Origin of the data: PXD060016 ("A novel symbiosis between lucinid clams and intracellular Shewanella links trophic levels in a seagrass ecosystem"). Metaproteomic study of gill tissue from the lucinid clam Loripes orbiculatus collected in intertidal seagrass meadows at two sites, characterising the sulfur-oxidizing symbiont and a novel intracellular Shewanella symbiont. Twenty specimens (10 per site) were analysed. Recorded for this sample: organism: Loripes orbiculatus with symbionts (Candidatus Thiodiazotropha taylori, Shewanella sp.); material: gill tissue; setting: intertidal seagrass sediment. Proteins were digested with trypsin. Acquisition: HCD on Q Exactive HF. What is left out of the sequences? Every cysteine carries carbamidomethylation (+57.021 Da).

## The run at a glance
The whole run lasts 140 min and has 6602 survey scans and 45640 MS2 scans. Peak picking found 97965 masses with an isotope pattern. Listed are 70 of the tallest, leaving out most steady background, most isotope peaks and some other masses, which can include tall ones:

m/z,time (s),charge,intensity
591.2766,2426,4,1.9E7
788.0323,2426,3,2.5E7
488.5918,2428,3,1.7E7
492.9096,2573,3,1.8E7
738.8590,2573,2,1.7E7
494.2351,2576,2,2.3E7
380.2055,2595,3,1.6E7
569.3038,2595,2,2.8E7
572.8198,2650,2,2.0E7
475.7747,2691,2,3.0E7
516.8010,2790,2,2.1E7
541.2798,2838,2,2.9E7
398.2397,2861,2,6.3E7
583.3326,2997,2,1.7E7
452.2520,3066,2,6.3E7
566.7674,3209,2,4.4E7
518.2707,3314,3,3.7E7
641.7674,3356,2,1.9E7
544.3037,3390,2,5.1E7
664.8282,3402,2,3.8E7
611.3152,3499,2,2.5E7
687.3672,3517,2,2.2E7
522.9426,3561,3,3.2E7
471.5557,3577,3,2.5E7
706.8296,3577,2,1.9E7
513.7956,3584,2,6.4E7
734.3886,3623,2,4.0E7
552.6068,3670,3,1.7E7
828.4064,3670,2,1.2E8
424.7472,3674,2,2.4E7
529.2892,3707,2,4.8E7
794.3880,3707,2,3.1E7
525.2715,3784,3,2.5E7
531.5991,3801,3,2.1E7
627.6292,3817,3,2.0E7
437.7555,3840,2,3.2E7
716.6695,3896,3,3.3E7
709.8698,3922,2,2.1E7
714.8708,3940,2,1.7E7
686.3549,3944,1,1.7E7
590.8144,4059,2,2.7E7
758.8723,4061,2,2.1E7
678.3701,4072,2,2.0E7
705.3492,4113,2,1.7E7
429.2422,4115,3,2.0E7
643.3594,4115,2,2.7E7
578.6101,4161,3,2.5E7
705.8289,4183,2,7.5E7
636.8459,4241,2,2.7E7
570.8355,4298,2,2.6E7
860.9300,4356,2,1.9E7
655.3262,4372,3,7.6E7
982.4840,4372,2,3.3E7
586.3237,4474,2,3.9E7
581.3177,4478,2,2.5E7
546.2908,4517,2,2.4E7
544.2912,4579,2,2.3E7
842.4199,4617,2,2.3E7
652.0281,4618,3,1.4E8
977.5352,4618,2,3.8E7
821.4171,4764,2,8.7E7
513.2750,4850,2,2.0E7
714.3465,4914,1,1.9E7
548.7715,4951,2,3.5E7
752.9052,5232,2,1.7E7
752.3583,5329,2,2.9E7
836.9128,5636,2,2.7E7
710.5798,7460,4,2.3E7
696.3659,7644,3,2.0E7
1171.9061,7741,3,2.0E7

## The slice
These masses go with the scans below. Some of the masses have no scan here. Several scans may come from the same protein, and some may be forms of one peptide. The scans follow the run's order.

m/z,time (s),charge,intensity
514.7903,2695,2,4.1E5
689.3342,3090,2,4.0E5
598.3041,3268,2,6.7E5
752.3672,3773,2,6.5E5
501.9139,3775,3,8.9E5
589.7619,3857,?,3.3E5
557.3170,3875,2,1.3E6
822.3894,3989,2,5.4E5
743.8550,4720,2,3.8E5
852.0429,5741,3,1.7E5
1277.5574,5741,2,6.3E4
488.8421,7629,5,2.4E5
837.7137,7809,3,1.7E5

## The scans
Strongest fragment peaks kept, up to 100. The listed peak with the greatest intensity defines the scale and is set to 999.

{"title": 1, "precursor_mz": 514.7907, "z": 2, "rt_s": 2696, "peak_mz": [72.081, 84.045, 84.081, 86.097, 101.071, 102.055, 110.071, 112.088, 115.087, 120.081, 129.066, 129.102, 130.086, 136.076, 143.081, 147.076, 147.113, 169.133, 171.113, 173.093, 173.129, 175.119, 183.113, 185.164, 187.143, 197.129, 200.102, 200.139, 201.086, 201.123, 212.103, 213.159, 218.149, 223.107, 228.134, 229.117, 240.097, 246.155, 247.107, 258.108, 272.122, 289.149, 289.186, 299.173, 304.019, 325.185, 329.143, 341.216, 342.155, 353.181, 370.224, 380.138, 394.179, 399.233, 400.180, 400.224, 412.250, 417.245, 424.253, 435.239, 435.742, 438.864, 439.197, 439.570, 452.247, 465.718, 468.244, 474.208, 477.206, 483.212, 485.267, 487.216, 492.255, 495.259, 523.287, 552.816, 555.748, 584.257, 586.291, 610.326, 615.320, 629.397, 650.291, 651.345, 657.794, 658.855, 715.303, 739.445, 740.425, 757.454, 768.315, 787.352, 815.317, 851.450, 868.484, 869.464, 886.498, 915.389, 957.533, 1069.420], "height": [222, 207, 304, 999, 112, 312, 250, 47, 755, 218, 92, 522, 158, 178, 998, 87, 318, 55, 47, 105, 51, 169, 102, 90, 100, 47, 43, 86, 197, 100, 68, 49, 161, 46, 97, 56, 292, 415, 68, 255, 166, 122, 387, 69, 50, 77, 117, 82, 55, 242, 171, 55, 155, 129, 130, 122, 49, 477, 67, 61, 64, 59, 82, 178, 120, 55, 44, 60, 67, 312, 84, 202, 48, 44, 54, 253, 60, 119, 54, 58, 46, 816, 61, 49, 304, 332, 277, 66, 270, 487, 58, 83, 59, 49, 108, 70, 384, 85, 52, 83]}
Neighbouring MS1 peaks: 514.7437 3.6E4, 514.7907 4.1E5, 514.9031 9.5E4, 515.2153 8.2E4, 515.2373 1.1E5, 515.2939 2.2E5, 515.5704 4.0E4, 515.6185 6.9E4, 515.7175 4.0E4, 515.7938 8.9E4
Proposed peptide: AAEQIVQAAK
Est. probability: 0.99
Marked peaks: [(72.081, "immonium V"), (84.045, "immonium E-H2O"), (84.081, "immonium K-NH3"), (86.097, "immonium L/I"), (101.071, "immonium Q"), (102.055, "immonium E"), (115.087, "a2+"), (129.102, "y1-H2O+"), (130.086, "y1-NH3+"), (143.081, "b2+"), (147.113, "y1+"), (173.093, "internal AE-CO"), (185.164, "internal IV-CO"), (200.102, "internal QA"), (200.139, "y2-H2O+"), (201.086, "internal AE"), (201.123, "y2-NH3+"), (213.159, "internal IV"), (218.149, "y2+"), (228.134, "internal VQ"), (240.097, "internal EQ-H2O"), (258.108, "internal EQ"), (272.122, "b3+"), (289.186, "y3+"), (299.173, "internal VQA"), (329.143, "internal AEQ"), (341.216, "internal QIV"), (399.233, "y4-H2O+"), (400.180, "b4+"), (400.224, "y4-NH3+"), (417.245, "y4+"), (435.239, "y8-NH3++"), (435.742, "y8-NH3++ iso1"), (495.259, "b5-H2O+"), (629.397, "y6+"), (740.425, "y7-NH3+"), (757.454, "y7+"), (868.484, "y8-H2O+"), (869.464, "y8-NH3+"), (886.498, "y8+"), (957.533, "y9+")]

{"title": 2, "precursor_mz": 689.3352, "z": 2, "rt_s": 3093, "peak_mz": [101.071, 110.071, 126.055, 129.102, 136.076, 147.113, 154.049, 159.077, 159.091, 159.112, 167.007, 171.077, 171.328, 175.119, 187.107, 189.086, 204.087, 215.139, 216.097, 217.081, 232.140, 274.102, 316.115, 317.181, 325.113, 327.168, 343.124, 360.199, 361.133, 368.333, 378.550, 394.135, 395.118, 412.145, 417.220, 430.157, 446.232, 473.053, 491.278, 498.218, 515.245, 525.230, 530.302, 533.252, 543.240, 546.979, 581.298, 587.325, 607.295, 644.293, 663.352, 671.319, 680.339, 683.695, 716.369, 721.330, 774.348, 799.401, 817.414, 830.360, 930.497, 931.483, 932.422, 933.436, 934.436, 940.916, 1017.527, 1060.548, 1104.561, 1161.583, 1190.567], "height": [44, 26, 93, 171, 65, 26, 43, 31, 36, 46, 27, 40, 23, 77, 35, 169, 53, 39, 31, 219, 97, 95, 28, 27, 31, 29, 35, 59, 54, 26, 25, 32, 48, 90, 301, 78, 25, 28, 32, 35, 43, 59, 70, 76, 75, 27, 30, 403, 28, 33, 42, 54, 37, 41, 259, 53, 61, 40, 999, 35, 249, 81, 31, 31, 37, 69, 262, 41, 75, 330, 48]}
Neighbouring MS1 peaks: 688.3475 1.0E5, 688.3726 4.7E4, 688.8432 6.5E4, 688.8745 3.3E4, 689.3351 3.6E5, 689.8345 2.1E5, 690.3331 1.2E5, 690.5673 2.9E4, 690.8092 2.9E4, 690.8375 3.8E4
Proposed peptide: none found

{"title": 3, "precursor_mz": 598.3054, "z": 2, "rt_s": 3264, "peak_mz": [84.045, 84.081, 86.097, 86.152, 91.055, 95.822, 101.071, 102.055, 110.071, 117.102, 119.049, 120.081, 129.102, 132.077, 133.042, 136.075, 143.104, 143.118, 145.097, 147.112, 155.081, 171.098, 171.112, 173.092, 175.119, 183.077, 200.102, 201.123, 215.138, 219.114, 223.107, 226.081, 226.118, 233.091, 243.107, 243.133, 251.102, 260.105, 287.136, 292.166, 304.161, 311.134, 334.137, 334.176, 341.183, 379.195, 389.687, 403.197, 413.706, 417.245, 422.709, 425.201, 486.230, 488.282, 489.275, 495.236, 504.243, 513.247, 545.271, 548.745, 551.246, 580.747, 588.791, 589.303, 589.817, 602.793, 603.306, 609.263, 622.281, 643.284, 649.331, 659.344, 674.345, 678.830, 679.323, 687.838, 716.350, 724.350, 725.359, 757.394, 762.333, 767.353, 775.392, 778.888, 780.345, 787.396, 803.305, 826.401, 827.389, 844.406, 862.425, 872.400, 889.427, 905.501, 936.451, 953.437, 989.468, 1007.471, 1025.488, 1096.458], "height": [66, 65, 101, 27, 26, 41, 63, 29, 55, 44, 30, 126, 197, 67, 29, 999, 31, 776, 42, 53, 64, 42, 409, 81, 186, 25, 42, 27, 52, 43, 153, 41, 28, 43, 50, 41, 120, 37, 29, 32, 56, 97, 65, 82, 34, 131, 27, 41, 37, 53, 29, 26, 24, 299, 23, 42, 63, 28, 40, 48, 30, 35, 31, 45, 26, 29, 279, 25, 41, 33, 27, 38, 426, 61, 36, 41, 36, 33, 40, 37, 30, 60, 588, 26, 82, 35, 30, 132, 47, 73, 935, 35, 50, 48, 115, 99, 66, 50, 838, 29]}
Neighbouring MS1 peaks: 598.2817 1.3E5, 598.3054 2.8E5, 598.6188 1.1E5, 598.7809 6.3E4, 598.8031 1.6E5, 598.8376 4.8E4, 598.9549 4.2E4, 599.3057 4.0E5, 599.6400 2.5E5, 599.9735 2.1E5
Proposed peptide: AVYSTADAIER
Est. probability: 0.90
Marked peaks: [(84.045, "immonium E-H2O"), (86.097, "immonium L/I"), (102.055, "immonium E"), (136.075, "immonium Y"), (143.118, "a2+"), (145.097, "internal TA-CO"), (155.081, "internal TA-H2O"), (171.112, "b2+"), (173.092, "internal TA"), (175.119, "y1+"), (215.138, "internal IE-CO"), (223.107, "internal YS-CO"), (233.091, "internal YS-H2O"), (243.133, "internal IE"), (251.102, "internal YS"), (287.136, "y2-NH3+"), (304.161, "y2+"), (334.176, "b3+"), (379.195, "y7-H2O++"), (403.197, "b4-H2O+"), (417.245, "y3+"), (422.709, "y8-H2O++"), (488.282, "y4+"), (504.243, "b5-H2O+"), (513.247, "y9++"), (603.306, "y5+"), (674.345, "y6+"), (775.392, "y7+"), (844.406, "y8-H2O+"), (862.425, "y8+"), (1007.471, "y9-H2O+"), (1025.488, "y9+")]

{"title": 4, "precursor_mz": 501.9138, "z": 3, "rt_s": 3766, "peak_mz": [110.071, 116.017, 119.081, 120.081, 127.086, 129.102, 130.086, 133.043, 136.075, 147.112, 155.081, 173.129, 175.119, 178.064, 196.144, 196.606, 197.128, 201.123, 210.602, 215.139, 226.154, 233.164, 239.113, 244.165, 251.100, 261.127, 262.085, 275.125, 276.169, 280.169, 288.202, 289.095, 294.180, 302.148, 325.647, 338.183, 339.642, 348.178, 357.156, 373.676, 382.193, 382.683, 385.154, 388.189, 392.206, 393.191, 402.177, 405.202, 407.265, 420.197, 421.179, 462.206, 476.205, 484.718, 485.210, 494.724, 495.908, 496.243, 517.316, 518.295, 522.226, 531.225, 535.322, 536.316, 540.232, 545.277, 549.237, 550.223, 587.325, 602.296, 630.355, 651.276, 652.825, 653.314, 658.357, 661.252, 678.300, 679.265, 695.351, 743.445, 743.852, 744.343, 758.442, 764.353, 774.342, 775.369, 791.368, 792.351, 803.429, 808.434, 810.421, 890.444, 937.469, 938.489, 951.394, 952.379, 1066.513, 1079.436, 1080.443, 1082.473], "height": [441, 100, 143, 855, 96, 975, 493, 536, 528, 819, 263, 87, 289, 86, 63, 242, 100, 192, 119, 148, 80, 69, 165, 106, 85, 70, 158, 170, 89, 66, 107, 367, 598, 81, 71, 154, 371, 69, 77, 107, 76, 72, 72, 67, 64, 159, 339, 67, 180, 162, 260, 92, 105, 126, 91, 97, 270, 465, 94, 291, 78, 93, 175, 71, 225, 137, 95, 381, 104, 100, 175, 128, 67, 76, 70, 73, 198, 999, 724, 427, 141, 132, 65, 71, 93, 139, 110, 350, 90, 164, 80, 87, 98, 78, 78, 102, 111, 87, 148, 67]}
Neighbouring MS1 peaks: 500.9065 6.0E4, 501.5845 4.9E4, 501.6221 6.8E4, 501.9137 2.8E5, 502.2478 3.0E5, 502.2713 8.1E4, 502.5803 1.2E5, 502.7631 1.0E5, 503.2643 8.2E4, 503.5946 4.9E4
Proposed peptide: QATHEEICQIFK
Est. probability: 0.99
Marked peaks: [(110.071, "immonium H"), (120.081, "immonium F"), (129.102, "y1-H2O+"), (130.086, "y1-NH3+"), (133.043, "immonium C(cam)"), (147.112, "y1+"), (210.602, "b4-H2O++"), (239.113, "internal TH"), (275.125, "b5-H2O++"), (276.169, "y2-H2O+"), (289.095, "internal CQ"), (294.180, "y2+"), (339.642, "b6-H2O++"), (348.178, "y5++"), (402.177, "internal ICQ"), (407.265, "y3+"), (420.197, "b4-H2O+"), (421.179, "b4-NH3+"), (476.205, "b8-H2O++"), (485.210, "b8++"), (495.908, "prec-H2O+++"), (496.243, "prec-NH3+++"), (518.295, "y4-NH3+"), (531.225, "internal EICQ"), (535.322, "y4+"), (540.232, "b9-H2O++"), (549.237, "b9++"), (550.223, "b5-NH3+"), (602.296, "y9++"), (652.825, "y10++"), (679.265, "b6-NH3+"), (695.351, "y5+"), (791.368, "b7-H2O+"), (792.351, "b7-NH3+"), (808.434, "y6+"), (937.469, "y7+"), (951.394, "b8-H2O+"), (952.379, "b8-NH3+"), (1066.513, "y8+"), (1080.443, "b9-NH3+")]

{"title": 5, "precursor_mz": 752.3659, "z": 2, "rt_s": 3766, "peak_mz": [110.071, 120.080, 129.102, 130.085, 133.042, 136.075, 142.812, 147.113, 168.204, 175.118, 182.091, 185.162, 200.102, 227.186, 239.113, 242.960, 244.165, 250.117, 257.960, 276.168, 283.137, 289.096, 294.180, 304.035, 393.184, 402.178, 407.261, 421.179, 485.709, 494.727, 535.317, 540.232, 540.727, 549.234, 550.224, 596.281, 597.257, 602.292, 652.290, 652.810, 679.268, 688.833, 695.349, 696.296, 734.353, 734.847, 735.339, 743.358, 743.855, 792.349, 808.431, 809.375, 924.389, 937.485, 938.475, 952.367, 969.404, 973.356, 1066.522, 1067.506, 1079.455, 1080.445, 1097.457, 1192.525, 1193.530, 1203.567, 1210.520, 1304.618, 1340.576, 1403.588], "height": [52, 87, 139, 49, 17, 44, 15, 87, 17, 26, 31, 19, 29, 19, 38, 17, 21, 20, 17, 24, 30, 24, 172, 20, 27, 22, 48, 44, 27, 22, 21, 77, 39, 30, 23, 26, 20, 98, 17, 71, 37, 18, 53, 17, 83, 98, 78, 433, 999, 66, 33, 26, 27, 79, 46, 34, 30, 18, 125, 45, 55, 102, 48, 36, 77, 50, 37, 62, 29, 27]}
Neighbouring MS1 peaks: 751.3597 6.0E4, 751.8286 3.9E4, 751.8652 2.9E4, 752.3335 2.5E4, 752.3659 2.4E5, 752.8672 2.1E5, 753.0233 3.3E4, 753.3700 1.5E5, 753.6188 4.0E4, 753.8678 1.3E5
Same neutral mass as scan 4, at another charge and at about the same time. Recurring here: scan 4's y3+, y4+, y5+, y6+, y7+, y8+, y9++ and y10++.
Proposed peptide: QATHEEICQIFK
Est. probability: 0.99
Marked peaks: [(110.071, "immonium H"), (120.080, "immonium F"), (129.102, "y1-H2O+"), (130.085, "y1-NH3+"), (133.042, "immonium C(cam)"), (147.113, "y1+"), (182.091, "b2-H2O+"), (200.102, "b2+"), (239.113, "internal TH"), (276.168, "y2-H2O+"), (283.137, "b3-H2O+"), (289.096, "internal CQ"), (294.180, "y2+"), (402.178, "internal ICQ"), (407.261, "y3+"), (421.179, "b4-NH3+"), (535.317, "y4+"), (540.232, "b9-H2O++"), (540.727, "b9-NH3++"), (549.234, "b9++"), (550.224, "b5-NH3+"), (597.257, "b10-NH3++"), (602.292, "y9++"), (652.810, "y10++"), (679.268, "b6-NH3+"), (695.349, "y5+"), (696.296, "b6+"), (743.358, "prec-H2O++"), (743.855, "prec-NH3++"), (792.349, "b7-NH3+"), (808.431, "y6+"), (809.375, "b7+"), (937.485, "y7+"), (952.367, "b8-NH3+"), (969.404, "b8+"), (1066.522, "y8+"), (1079.455, "b9-H2O+"), (1080.445, "b9-NH3+"), (1097.457, "b9+"), (1192.525, "b10-H2O+"), (1193.530, "b10-NH3+"), (1203.567, "y9+"), (1210.520, "b10+"), (1304.618, "y10+"), (1340.576, "b11-NH3+")]

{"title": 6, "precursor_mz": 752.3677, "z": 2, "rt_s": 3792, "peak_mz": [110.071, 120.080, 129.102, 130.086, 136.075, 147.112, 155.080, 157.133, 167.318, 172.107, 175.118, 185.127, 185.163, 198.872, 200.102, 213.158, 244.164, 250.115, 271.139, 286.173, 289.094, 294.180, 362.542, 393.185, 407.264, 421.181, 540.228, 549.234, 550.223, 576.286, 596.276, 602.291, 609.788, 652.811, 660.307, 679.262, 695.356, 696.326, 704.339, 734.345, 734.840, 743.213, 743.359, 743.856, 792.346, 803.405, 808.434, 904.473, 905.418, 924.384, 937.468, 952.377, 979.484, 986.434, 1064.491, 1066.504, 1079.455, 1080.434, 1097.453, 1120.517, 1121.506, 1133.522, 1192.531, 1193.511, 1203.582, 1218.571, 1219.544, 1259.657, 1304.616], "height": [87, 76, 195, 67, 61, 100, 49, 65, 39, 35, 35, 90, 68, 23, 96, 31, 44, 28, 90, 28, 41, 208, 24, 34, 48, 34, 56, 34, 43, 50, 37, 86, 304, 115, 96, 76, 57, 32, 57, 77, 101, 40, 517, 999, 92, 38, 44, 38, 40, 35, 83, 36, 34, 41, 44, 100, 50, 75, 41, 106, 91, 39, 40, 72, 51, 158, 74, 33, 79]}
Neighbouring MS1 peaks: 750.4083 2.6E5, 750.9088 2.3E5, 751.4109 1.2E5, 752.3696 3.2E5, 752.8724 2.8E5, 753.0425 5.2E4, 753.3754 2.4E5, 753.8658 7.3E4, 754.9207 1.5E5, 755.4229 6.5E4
The same neutral mass as scan 4, in a different charge state and at about the same time. Recurring here: that scan's y2+, y3+, y5+, y6+, y7+, y8+, y9++ and y10++.
Proposed peptide: QATHEEICQIFK
Est. probability: 0.99
Marked peaks: [(110.071, "immonium H"), (120.080, "immonium F"), (129.102, "y1-H2O+"), (130.086, "y1-NH3+"), (147.112, "y1+"), (172.107, "a2+"), (200.102, "b2+"), (289.094, "internal CQ"), (294.180, "y2+"), (407.264, "y3+"), (421.181, "b4-NH3+"), (540.228, "b9-H2O++"), (549.234, "b9++"), (550.223, "b5-NH3+"), (602.291, "y9++"), (652.811, "y10++"), (679.262, "b6-NH3+"), (695.356, "y5+"), (743.359, "prec-H2O++"), (743.856, "prec-NH3++"), (792.346, "b7-NH3+"), (808.434, "y6+"), (937.468, "y7+"), (952.377, "b8-NH3+"), (1066.504, "y8+"), (1079.455, "b9-H2O+"), (1080.434, "b9-NH3+"), (1097.453, "b9+"), (1192.531, "b10-H2O+"), (1193.511, "b10-NH3+"), (1203.582, "y9+"), (1304.616, "y10+")]

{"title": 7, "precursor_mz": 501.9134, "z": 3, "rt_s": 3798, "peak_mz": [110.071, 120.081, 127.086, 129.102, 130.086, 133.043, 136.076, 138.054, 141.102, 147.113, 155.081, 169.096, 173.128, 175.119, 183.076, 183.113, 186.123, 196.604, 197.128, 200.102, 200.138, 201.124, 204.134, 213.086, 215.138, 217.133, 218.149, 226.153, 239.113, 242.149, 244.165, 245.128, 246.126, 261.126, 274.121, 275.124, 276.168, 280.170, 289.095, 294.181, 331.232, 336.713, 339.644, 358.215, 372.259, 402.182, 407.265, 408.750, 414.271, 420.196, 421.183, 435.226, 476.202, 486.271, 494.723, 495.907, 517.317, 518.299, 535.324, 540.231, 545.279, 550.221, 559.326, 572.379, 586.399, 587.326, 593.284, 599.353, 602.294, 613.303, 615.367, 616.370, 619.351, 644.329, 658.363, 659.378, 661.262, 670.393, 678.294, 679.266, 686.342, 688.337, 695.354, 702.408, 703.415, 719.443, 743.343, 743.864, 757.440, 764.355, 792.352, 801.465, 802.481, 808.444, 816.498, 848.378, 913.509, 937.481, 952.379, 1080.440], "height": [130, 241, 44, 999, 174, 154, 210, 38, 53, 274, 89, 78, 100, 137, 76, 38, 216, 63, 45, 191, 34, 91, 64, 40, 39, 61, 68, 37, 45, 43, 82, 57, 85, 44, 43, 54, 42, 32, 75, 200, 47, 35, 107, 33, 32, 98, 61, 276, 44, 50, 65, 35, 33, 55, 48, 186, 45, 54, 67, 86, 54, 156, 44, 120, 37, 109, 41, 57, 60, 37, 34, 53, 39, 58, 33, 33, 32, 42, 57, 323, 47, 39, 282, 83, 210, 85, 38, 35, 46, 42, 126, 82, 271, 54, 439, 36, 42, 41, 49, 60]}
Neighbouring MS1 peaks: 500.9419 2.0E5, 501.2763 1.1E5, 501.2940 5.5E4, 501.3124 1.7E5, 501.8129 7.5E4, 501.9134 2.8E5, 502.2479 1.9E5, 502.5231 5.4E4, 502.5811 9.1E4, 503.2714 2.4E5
The same neutral mass as scan 5, in a different charge state. The peaks in common include scan 5's y1+, y2+, y3+, y4+, y5+, y6+, y7+ and y9++.
Proposed peptide: QATHEEICQIFK
Est. probability: 0.99
Marked peaks: [(110.071, "immonium H"), (120.081, "immonium F"), (129.102, "y1-H2O+"), (130.086, "y1-NH3+"), (133.043, "immonium C(cam)"), (147.113, "y1+"), (183.076, "b2-NH3+"), (200.102, "b2+"), (204.134, "y3++"), (275.124, "b5-H2O++"), (276.168, "y2-H2O+"), (294.181, "y2+"), (339.644, "b6-H2O++"), (402.182, "internal ICQ"), (407.265, "y3+"), (420.196, "b4-H2O+"), (421.183, "b4-NH3+"), (476.202, "b8-H2O++"), (495.907, "prec-H2O+++"), (518.299, "y4-NH3+"), (535.324, "y4+"), (540.231, "b9-H2O++"), (550.221, "b5-NH3+"), (593.284, "y9-H2O++"), (602.294, "y9++"), (679.266, "b6-NH3+"), (688.337, "y11++"), (695.354, "y5+"), (792.352, "b7-NH3+"), (808.444, "y6+"), (937.481, "y7+"), (952.379, "b8-NH3+"), (1080.440, "b9-NH3+")]

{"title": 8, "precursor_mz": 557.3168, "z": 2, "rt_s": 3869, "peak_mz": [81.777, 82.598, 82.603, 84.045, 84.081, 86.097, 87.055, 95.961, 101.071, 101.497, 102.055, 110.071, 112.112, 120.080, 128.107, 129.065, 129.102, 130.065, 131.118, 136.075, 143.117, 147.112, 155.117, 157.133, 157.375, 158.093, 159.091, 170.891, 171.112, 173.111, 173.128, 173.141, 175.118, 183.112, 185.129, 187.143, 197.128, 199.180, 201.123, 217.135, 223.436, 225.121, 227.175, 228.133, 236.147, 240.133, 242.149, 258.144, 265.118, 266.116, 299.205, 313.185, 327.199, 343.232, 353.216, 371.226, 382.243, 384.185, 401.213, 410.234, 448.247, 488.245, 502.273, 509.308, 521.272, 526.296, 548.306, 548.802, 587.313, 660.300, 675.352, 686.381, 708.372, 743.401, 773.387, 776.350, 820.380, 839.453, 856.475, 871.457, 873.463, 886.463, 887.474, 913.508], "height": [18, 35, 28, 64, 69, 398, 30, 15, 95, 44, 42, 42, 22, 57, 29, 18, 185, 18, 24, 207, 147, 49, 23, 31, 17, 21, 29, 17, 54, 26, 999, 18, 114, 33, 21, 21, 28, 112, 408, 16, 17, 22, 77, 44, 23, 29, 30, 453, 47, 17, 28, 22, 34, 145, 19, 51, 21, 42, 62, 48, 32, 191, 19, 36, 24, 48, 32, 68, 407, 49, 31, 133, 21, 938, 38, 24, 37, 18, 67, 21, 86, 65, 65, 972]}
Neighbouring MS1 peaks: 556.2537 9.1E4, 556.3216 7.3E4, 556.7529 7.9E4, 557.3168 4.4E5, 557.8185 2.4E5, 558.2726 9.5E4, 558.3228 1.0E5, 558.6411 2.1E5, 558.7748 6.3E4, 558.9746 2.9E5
Proposed peptide: TVGIGVVSPER
Est. probability: 0.99
Marked peaks: [(84.045, "immonium E-H2O"), (86.097, "immonium L/I"), (102.055, "immonium E"), (143.117, "internal GI-CO"), (158.093, "y1-NH3+"), (171.112, "internal GI"), (173.128, "a2+"), (175.118, "y1+"), (183.112, "b2-H2O+"), (201.123, "b2+"), (228.133, "internal GIG"), (240.133, "b3-H2O+"), (258.144, "b3+"), (343.232, "a4+"), (353.216, "b4-H2O+"), (371.226, "b4+"), (384.185, "y3-NH3+"), (401.213, "y3+"), (410.234, "b5-H2O+"), (448.247, "y9-H2O++"), (488.245, "y4+"), (509.308, "b6-H2O+"), (548.306, "prec-H2O++"), (548.802, "prec-NH3++"), (587.313, "y5+"), (686.381, "y6+"), (743.401, "y7+"), (839.453, "y8-NH3+"), (913.508, "y9+")]

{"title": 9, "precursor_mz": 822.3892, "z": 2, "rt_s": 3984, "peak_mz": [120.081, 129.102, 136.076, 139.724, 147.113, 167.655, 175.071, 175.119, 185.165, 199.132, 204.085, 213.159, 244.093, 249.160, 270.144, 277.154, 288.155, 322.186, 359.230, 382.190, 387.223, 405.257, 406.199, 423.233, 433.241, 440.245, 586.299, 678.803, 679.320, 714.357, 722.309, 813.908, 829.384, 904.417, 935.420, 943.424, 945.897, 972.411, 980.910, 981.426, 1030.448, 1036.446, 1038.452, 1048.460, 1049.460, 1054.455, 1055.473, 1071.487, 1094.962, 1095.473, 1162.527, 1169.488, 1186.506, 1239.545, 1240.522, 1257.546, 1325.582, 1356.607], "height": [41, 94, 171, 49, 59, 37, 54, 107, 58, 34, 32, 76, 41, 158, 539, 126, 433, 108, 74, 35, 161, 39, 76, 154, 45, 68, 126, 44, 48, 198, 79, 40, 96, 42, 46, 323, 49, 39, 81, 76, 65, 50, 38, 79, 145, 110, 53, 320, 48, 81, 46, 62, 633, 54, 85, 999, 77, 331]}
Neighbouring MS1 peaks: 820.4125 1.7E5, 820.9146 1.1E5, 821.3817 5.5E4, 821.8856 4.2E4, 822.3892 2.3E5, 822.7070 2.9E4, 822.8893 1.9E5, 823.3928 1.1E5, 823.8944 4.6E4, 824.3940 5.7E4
Proposed peptide: SSIVADQNDQYTFR
Est. probability: 0.99
Marked peaks: [(120.081, "immonium F"), (136.076, "immonium Y"), (175.071, "b2+"), (175.119, "y1+"), (185.165, "internal IV-CO"), (213.159, "internal IV"), (244.093, "internal DQ"), (270.144, "b3-H2O+"), (288.155, "b3+"), (322.186, "y2+"), (359.230, "a4+"), (387.223, "b4+"), (423.233, "y3+"), (440.245, "b5-H2O+"), (586.299, "y4+"), (678.803, "y11++"), (714.357, "y5+"), (829.384, "y6+"), (943.424, "y7+"), (1054.455, "y8-NH3+"), (1071.487, "y8+"), (1169.488, "y9-NH3+"), (1186.506, "y9+"), (1239.545, "y10-H2O+"), (1240.522, "y10-NH3+"), (1257.546, "y10+"), (1356.607, "y11+")]

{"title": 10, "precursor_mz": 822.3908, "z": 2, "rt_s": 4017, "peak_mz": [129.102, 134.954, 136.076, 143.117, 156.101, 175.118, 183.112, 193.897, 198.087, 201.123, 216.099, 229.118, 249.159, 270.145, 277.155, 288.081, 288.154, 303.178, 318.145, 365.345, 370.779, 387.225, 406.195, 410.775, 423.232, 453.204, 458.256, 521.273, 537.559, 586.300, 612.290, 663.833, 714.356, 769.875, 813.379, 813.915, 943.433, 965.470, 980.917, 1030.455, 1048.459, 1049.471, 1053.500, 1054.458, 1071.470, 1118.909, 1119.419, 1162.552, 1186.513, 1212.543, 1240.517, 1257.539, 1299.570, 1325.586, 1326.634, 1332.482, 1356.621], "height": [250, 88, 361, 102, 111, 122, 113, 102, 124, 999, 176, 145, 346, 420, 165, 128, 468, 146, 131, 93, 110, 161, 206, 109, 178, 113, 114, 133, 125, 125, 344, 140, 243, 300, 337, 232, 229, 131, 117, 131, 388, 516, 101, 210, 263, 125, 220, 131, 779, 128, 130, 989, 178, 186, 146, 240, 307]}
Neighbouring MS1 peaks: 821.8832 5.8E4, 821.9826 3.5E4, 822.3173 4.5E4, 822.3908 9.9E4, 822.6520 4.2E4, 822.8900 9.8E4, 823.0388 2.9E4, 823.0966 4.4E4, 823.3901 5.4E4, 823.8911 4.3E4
Same precursor as scan 9. The peaks in common include scan 9's y3+, y4+, y5+, y7+, y8+, y9+, y10+ and y11+.
Proposed peptide: SSIVADQNDQYTFR
Est. probability: 0.98
Marked peaks: [(136.076, "immonium Y"), (175.118, "y1+"), (183.112, "internal SI-H2O"), (201.123, "internal SI"), (270.145, "b3-H2O+"), (288.154, "b3+"), (387.225, "b4+"), (423.232, "y3+"), (458.256, "b5+"), (586.300, "y4+"), (714.356, "y5+"), (769.875, "y13-H2O++"), (813.379, "prec-H2O++"), (943.433, "y7+"), (1054.458, "y8-NH3+"), (1071.470, "y8+"), (1186.513, "y9+"), (1240.517, "y10-NH3+"), (1257.539, "y10+"), (1356.621, "y11+")]

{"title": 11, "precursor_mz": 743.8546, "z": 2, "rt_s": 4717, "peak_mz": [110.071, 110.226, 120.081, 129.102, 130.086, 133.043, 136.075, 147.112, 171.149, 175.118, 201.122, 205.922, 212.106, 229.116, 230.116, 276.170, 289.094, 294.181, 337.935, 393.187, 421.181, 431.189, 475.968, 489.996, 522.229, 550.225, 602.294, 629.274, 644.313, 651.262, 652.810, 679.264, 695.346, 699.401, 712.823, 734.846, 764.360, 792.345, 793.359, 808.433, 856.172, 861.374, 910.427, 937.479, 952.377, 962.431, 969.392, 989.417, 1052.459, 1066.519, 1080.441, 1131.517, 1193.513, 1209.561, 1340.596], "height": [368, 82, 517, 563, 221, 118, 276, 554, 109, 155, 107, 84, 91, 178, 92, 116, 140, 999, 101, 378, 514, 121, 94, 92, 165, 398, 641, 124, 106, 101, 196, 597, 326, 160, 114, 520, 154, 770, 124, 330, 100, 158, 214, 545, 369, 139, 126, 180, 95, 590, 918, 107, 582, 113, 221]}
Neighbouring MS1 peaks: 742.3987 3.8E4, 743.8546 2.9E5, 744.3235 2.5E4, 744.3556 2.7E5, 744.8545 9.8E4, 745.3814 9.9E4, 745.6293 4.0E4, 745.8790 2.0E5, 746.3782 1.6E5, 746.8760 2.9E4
Against scan 5, this peptide measures about 17.02 Da lighter. Recurring here: that scan's y1+, y2+, y5+, y6+, y7+, y8+, y9++ and y10++. Shifted by that mass: that scan's b6+ to 679.264, b7+ to 792.345, b8+ to 952.377, b9+ to 1080.441, b10+ to 1193.513.
Proposed peptide: (-17.03)-QATHEEICQIFK
Est. probability: 0.99
Marked peaks: [(110.071, "immonium H"), (120.081, "immonium F"), (129.102, "y1-H2O+"), (130.086, "y1-NH3+"), (133.043, "immonium C(cam)"), (147.112, "y1+"), (276.170, "y2-H2O+"), (289.094, "internal CQ"), (294.181, "y2+"), (393.187, "a4+"), (421.181, "b4+"), (522.229, "a5+"), (550.225, "b5+"), (602.294, "y9++"), (644.313, "y10-NH3++"), (652.810, "y10++"), (679.264, "b6+"), (695.346, "y5+"), (734.846, "prec-H2O++"), (792.345, "b7+"), (808.433, "y6+"), (937.479, "y7+"), (952.377, "b8+"), (1066.519, "y8+"), (1080.441, "b9+"), (1193.513, "b10+"), (1340.596, "b11+")]

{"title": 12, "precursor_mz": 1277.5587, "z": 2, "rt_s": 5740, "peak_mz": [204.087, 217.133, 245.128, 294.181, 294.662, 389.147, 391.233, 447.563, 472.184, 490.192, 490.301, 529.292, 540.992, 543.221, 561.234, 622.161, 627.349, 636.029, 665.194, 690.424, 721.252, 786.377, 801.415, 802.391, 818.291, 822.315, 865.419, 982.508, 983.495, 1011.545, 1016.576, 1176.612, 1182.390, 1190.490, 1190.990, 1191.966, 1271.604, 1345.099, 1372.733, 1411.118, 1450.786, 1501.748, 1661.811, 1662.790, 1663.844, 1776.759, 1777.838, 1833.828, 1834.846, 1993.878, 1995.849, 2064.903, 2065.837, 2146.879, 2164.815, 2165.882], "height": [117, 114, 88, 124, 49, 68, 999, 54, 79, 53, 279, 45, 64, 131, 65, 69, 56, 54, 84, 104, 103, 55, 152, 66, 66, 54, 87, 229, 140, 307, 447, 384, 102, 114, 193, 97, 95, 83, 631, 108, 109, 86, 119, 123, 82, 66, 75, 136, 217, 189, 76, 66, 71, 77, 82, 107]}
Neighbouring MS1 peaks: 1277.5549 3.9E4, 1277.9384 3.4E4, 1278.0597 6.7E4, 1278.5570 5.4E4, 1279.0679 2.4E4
Proposed peptide: DICTACGDCEPVCPTQSIVPFK
Est. probability: 0.99
Marked peaks: [(217.133, "internal PF-CO"), (245.128, "internal PF"), (294.181, "y2+"), (389.147, "b3+"), (391.233, "y3+"), (472.184, "b4-H2O+"), (490.192, "b4+"), (490.301, "y4+"), (543.221, "b5-H2O+"), (561.234, "b5+"), (690.424, "y6+"), (721.252, "b6+"), (1016.576, "y9+"), (1176.612, "y10+"), (1182.390, "b10+"), (1372.733, "y12+"), (1501.748, "y13+"), (1661.811, "y14+"), (1833.828, "y16+"), (1834.846, "y16+ iso1"), (1993.878, "y17+"), (2064.903, "y18+"), (2146.879, "b19-NH3+")]

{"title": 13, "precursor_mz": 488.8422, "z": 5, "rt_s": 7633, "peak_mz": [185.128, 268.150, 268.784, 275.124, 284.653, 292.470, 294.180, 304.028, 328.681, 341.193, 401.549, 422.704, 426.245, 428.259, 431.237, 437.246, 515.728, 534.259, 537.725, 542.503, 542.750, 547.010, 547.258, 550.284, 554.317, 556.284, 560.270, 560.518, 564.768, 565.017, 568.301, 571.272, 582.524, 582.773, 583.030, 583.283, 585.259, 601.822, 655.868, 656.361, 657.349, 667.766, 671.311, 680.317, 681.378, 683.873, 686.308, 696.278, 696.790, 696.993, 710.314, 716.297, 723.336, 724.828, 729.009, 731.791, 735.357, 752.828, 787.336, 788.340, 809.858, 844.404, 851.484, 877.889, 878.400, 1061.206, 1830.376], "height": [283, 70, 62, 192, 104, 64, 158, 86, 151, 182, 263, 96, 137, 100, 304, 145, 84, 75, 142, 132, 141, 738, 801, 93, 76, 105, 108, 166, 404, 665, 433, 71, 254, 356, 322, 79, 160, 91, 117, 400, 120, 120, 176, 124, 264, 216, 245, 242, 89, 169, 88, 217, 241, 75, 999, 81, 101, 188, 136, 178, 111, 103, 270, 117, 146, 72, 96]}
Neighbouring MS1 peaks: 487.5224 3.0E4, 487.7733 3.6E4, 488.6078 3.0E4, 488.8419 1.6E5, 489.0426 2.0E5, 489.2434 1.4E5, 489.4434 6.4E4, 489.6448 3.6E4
Proposed peptide: IAAPSRDEMKDDMEGLIHHFK
Est. probability: 0.99
Marked peaks: [(185.128, "b2+"), (284.653, "y4++"), (294.180, "y2+"), (341.193, "y5++"), (426.245, "y7++"), (431.237, "y3+"), (534.259, "y13+++"), (550.284, "b10++"), (556.284, "y9++"), (568.301, "y4+"), (585.259, "internal PSRDE"), (671.311, "y11++"), (681.378, "y5+"), (716.297, "internal PSRDEM"), (729.009, "y18+++"), (735.357, "y12++"), (851.484, "y7+")]

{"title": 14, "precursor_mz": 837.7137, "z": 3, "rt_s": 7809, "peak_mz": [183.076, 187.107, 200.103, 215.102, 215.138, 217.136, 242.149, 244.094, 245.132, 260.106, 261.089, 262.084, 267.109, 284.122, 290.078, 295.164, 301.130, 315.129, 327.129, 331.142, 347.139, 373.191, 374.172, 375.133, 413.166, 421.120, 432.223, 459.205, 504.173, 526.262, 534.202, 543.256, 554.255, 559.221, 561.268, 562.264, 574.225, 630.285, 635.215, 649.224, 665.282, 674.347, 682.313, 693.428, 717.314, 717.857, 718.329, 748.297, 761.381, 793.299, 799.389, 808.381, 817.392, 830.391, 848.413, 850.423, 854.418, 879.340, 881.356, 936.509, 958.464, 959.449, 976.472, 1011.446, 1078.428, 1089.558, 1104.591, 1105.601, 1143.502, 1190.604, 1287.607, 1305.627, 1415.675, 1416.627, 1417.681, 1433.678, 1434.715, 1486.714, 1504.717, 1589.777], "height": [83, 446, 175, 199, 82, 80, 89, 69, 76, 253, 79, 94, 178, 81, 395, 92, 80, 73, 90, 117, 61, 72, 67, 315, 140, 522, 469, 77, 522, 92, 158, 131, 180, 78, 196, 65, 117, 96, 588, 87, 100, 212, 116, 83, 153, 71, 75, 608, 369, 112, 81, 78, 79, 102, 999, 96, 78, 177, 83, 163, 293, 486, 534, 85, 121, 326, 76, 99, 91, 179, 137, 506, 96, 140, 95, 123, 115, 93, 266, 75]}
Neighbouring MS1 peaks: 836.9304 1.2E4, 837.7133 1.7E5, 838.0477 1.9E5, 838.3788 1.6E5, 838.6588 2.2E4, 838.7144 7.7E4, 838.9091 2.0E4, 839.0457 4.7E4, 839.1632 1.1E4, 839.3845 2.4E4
Proposed peptide: DVCEMIMQAQDTLQSSLEHYL
Est. probability: 0.99
Marked peaks: [(187.107, "a2+"), (200.103, "internal QA"), (215.102, "b2+"), (215.138, "internal TL"), (217.136, "internal MI-CO"), (242.149, "internal LQ"), (244.094, "internal QD"), (245.132, "internal MI"), (260.106, "internal VC"), (261.089, "internal EM"), (262.084, "internal CE-CO"), (267.109, "internal EH"), (290.078, "internal CE"), (295.164, "y2+"), (301.130, "internal HY"), (315.129, "internal AQD"), (331.142, "internal MQA"), (347.139, "a3+"), (373.191, "internal IMQ"), (374.172, "internal EMI"), (375.133, "b3+"), (421.120, "internal CEM"), (432.223, "y3+"), (504.173, "b4+"), (534.202, "internal CEMI"), (543.256, "y4-H2O+"), (561.268, "y4+"), (635.215, "b5+"), (674.347, "y5+"), (748.297, "b6+"), (761.381, "y6+"), (808.381, "y14-NH3++"), (848.413, "y7+"), (879.340, "b7+"), (958.464, "y8-H2O+"), (959.449, "y8-NH3+"), (976.472, "y8+"), (1078.428, "b9+"), (1089.558, "y9+"), (1190.604, "y10+"), (1287.607, "y11-H2O+"), (1305.627, "y11+"), (1415.675, "y12-H2O+"), (1433.678, "y12+"), (1486.714, "y13-H2O+"), (1504.717, "y13+")]

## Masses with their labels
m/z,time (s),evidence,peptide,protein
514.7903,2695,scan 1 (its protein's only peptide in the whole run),AAEQIVQAAK,Iron-sulfur cluster assembly accessory protein (A0A9E4T9C1) (rests on one peptide)
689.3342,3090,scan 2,not assigned,-
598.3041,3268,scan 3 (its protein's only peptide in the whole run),AVYSTADAIER,ald (rests on one peptide)
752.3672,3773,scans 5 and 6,QATHEEICQIFK,-
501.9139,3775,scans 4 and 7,QATHEEICQIFK,-
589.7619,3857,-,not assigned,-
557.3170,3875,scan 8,TVGIGVVSPER,NADH-quinone oxidoreductase subunit D (A0A9E4N665)
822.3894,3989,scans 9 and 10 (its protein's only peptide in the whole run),SSIVADQNDQYTFR,rplW (rests on one peptide)
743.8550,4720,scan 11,(-17.03)-QATHEEICQIFK,-
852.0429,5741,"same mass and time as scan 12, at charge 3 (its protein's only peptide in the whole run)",DICTACGDCEPVCPTQSIVPFK,4Fe-4S binding protein (A0A9E4K9Q9) (rests on one peptide)
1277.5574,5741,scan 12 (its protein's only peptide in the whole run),DICTACGDCEPVCPTQSIVPFK,4Fe-4S binding protein (A0A9E4K9Q9) (rests on one peptide)
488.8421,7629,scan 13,IAAPSRDEMKDDMEGLIHHFK,NADH-quinone oxidoreductase subunit D (A0A9E4N665)
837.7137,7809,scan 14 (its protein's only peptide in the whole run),DVCEMIMQAQDTLQSSLEHYL,kdsC (rests on one peptide)

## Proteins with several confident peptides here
- Scans 8 and 13: 2 peptides of NADH-quinone oxidoreductase subunit D (JAZ07_18120, A0A9E4N665, Candidatus Thiodiazotropha). These scans cover residues 37-47 and 130-150 of its 230 residues.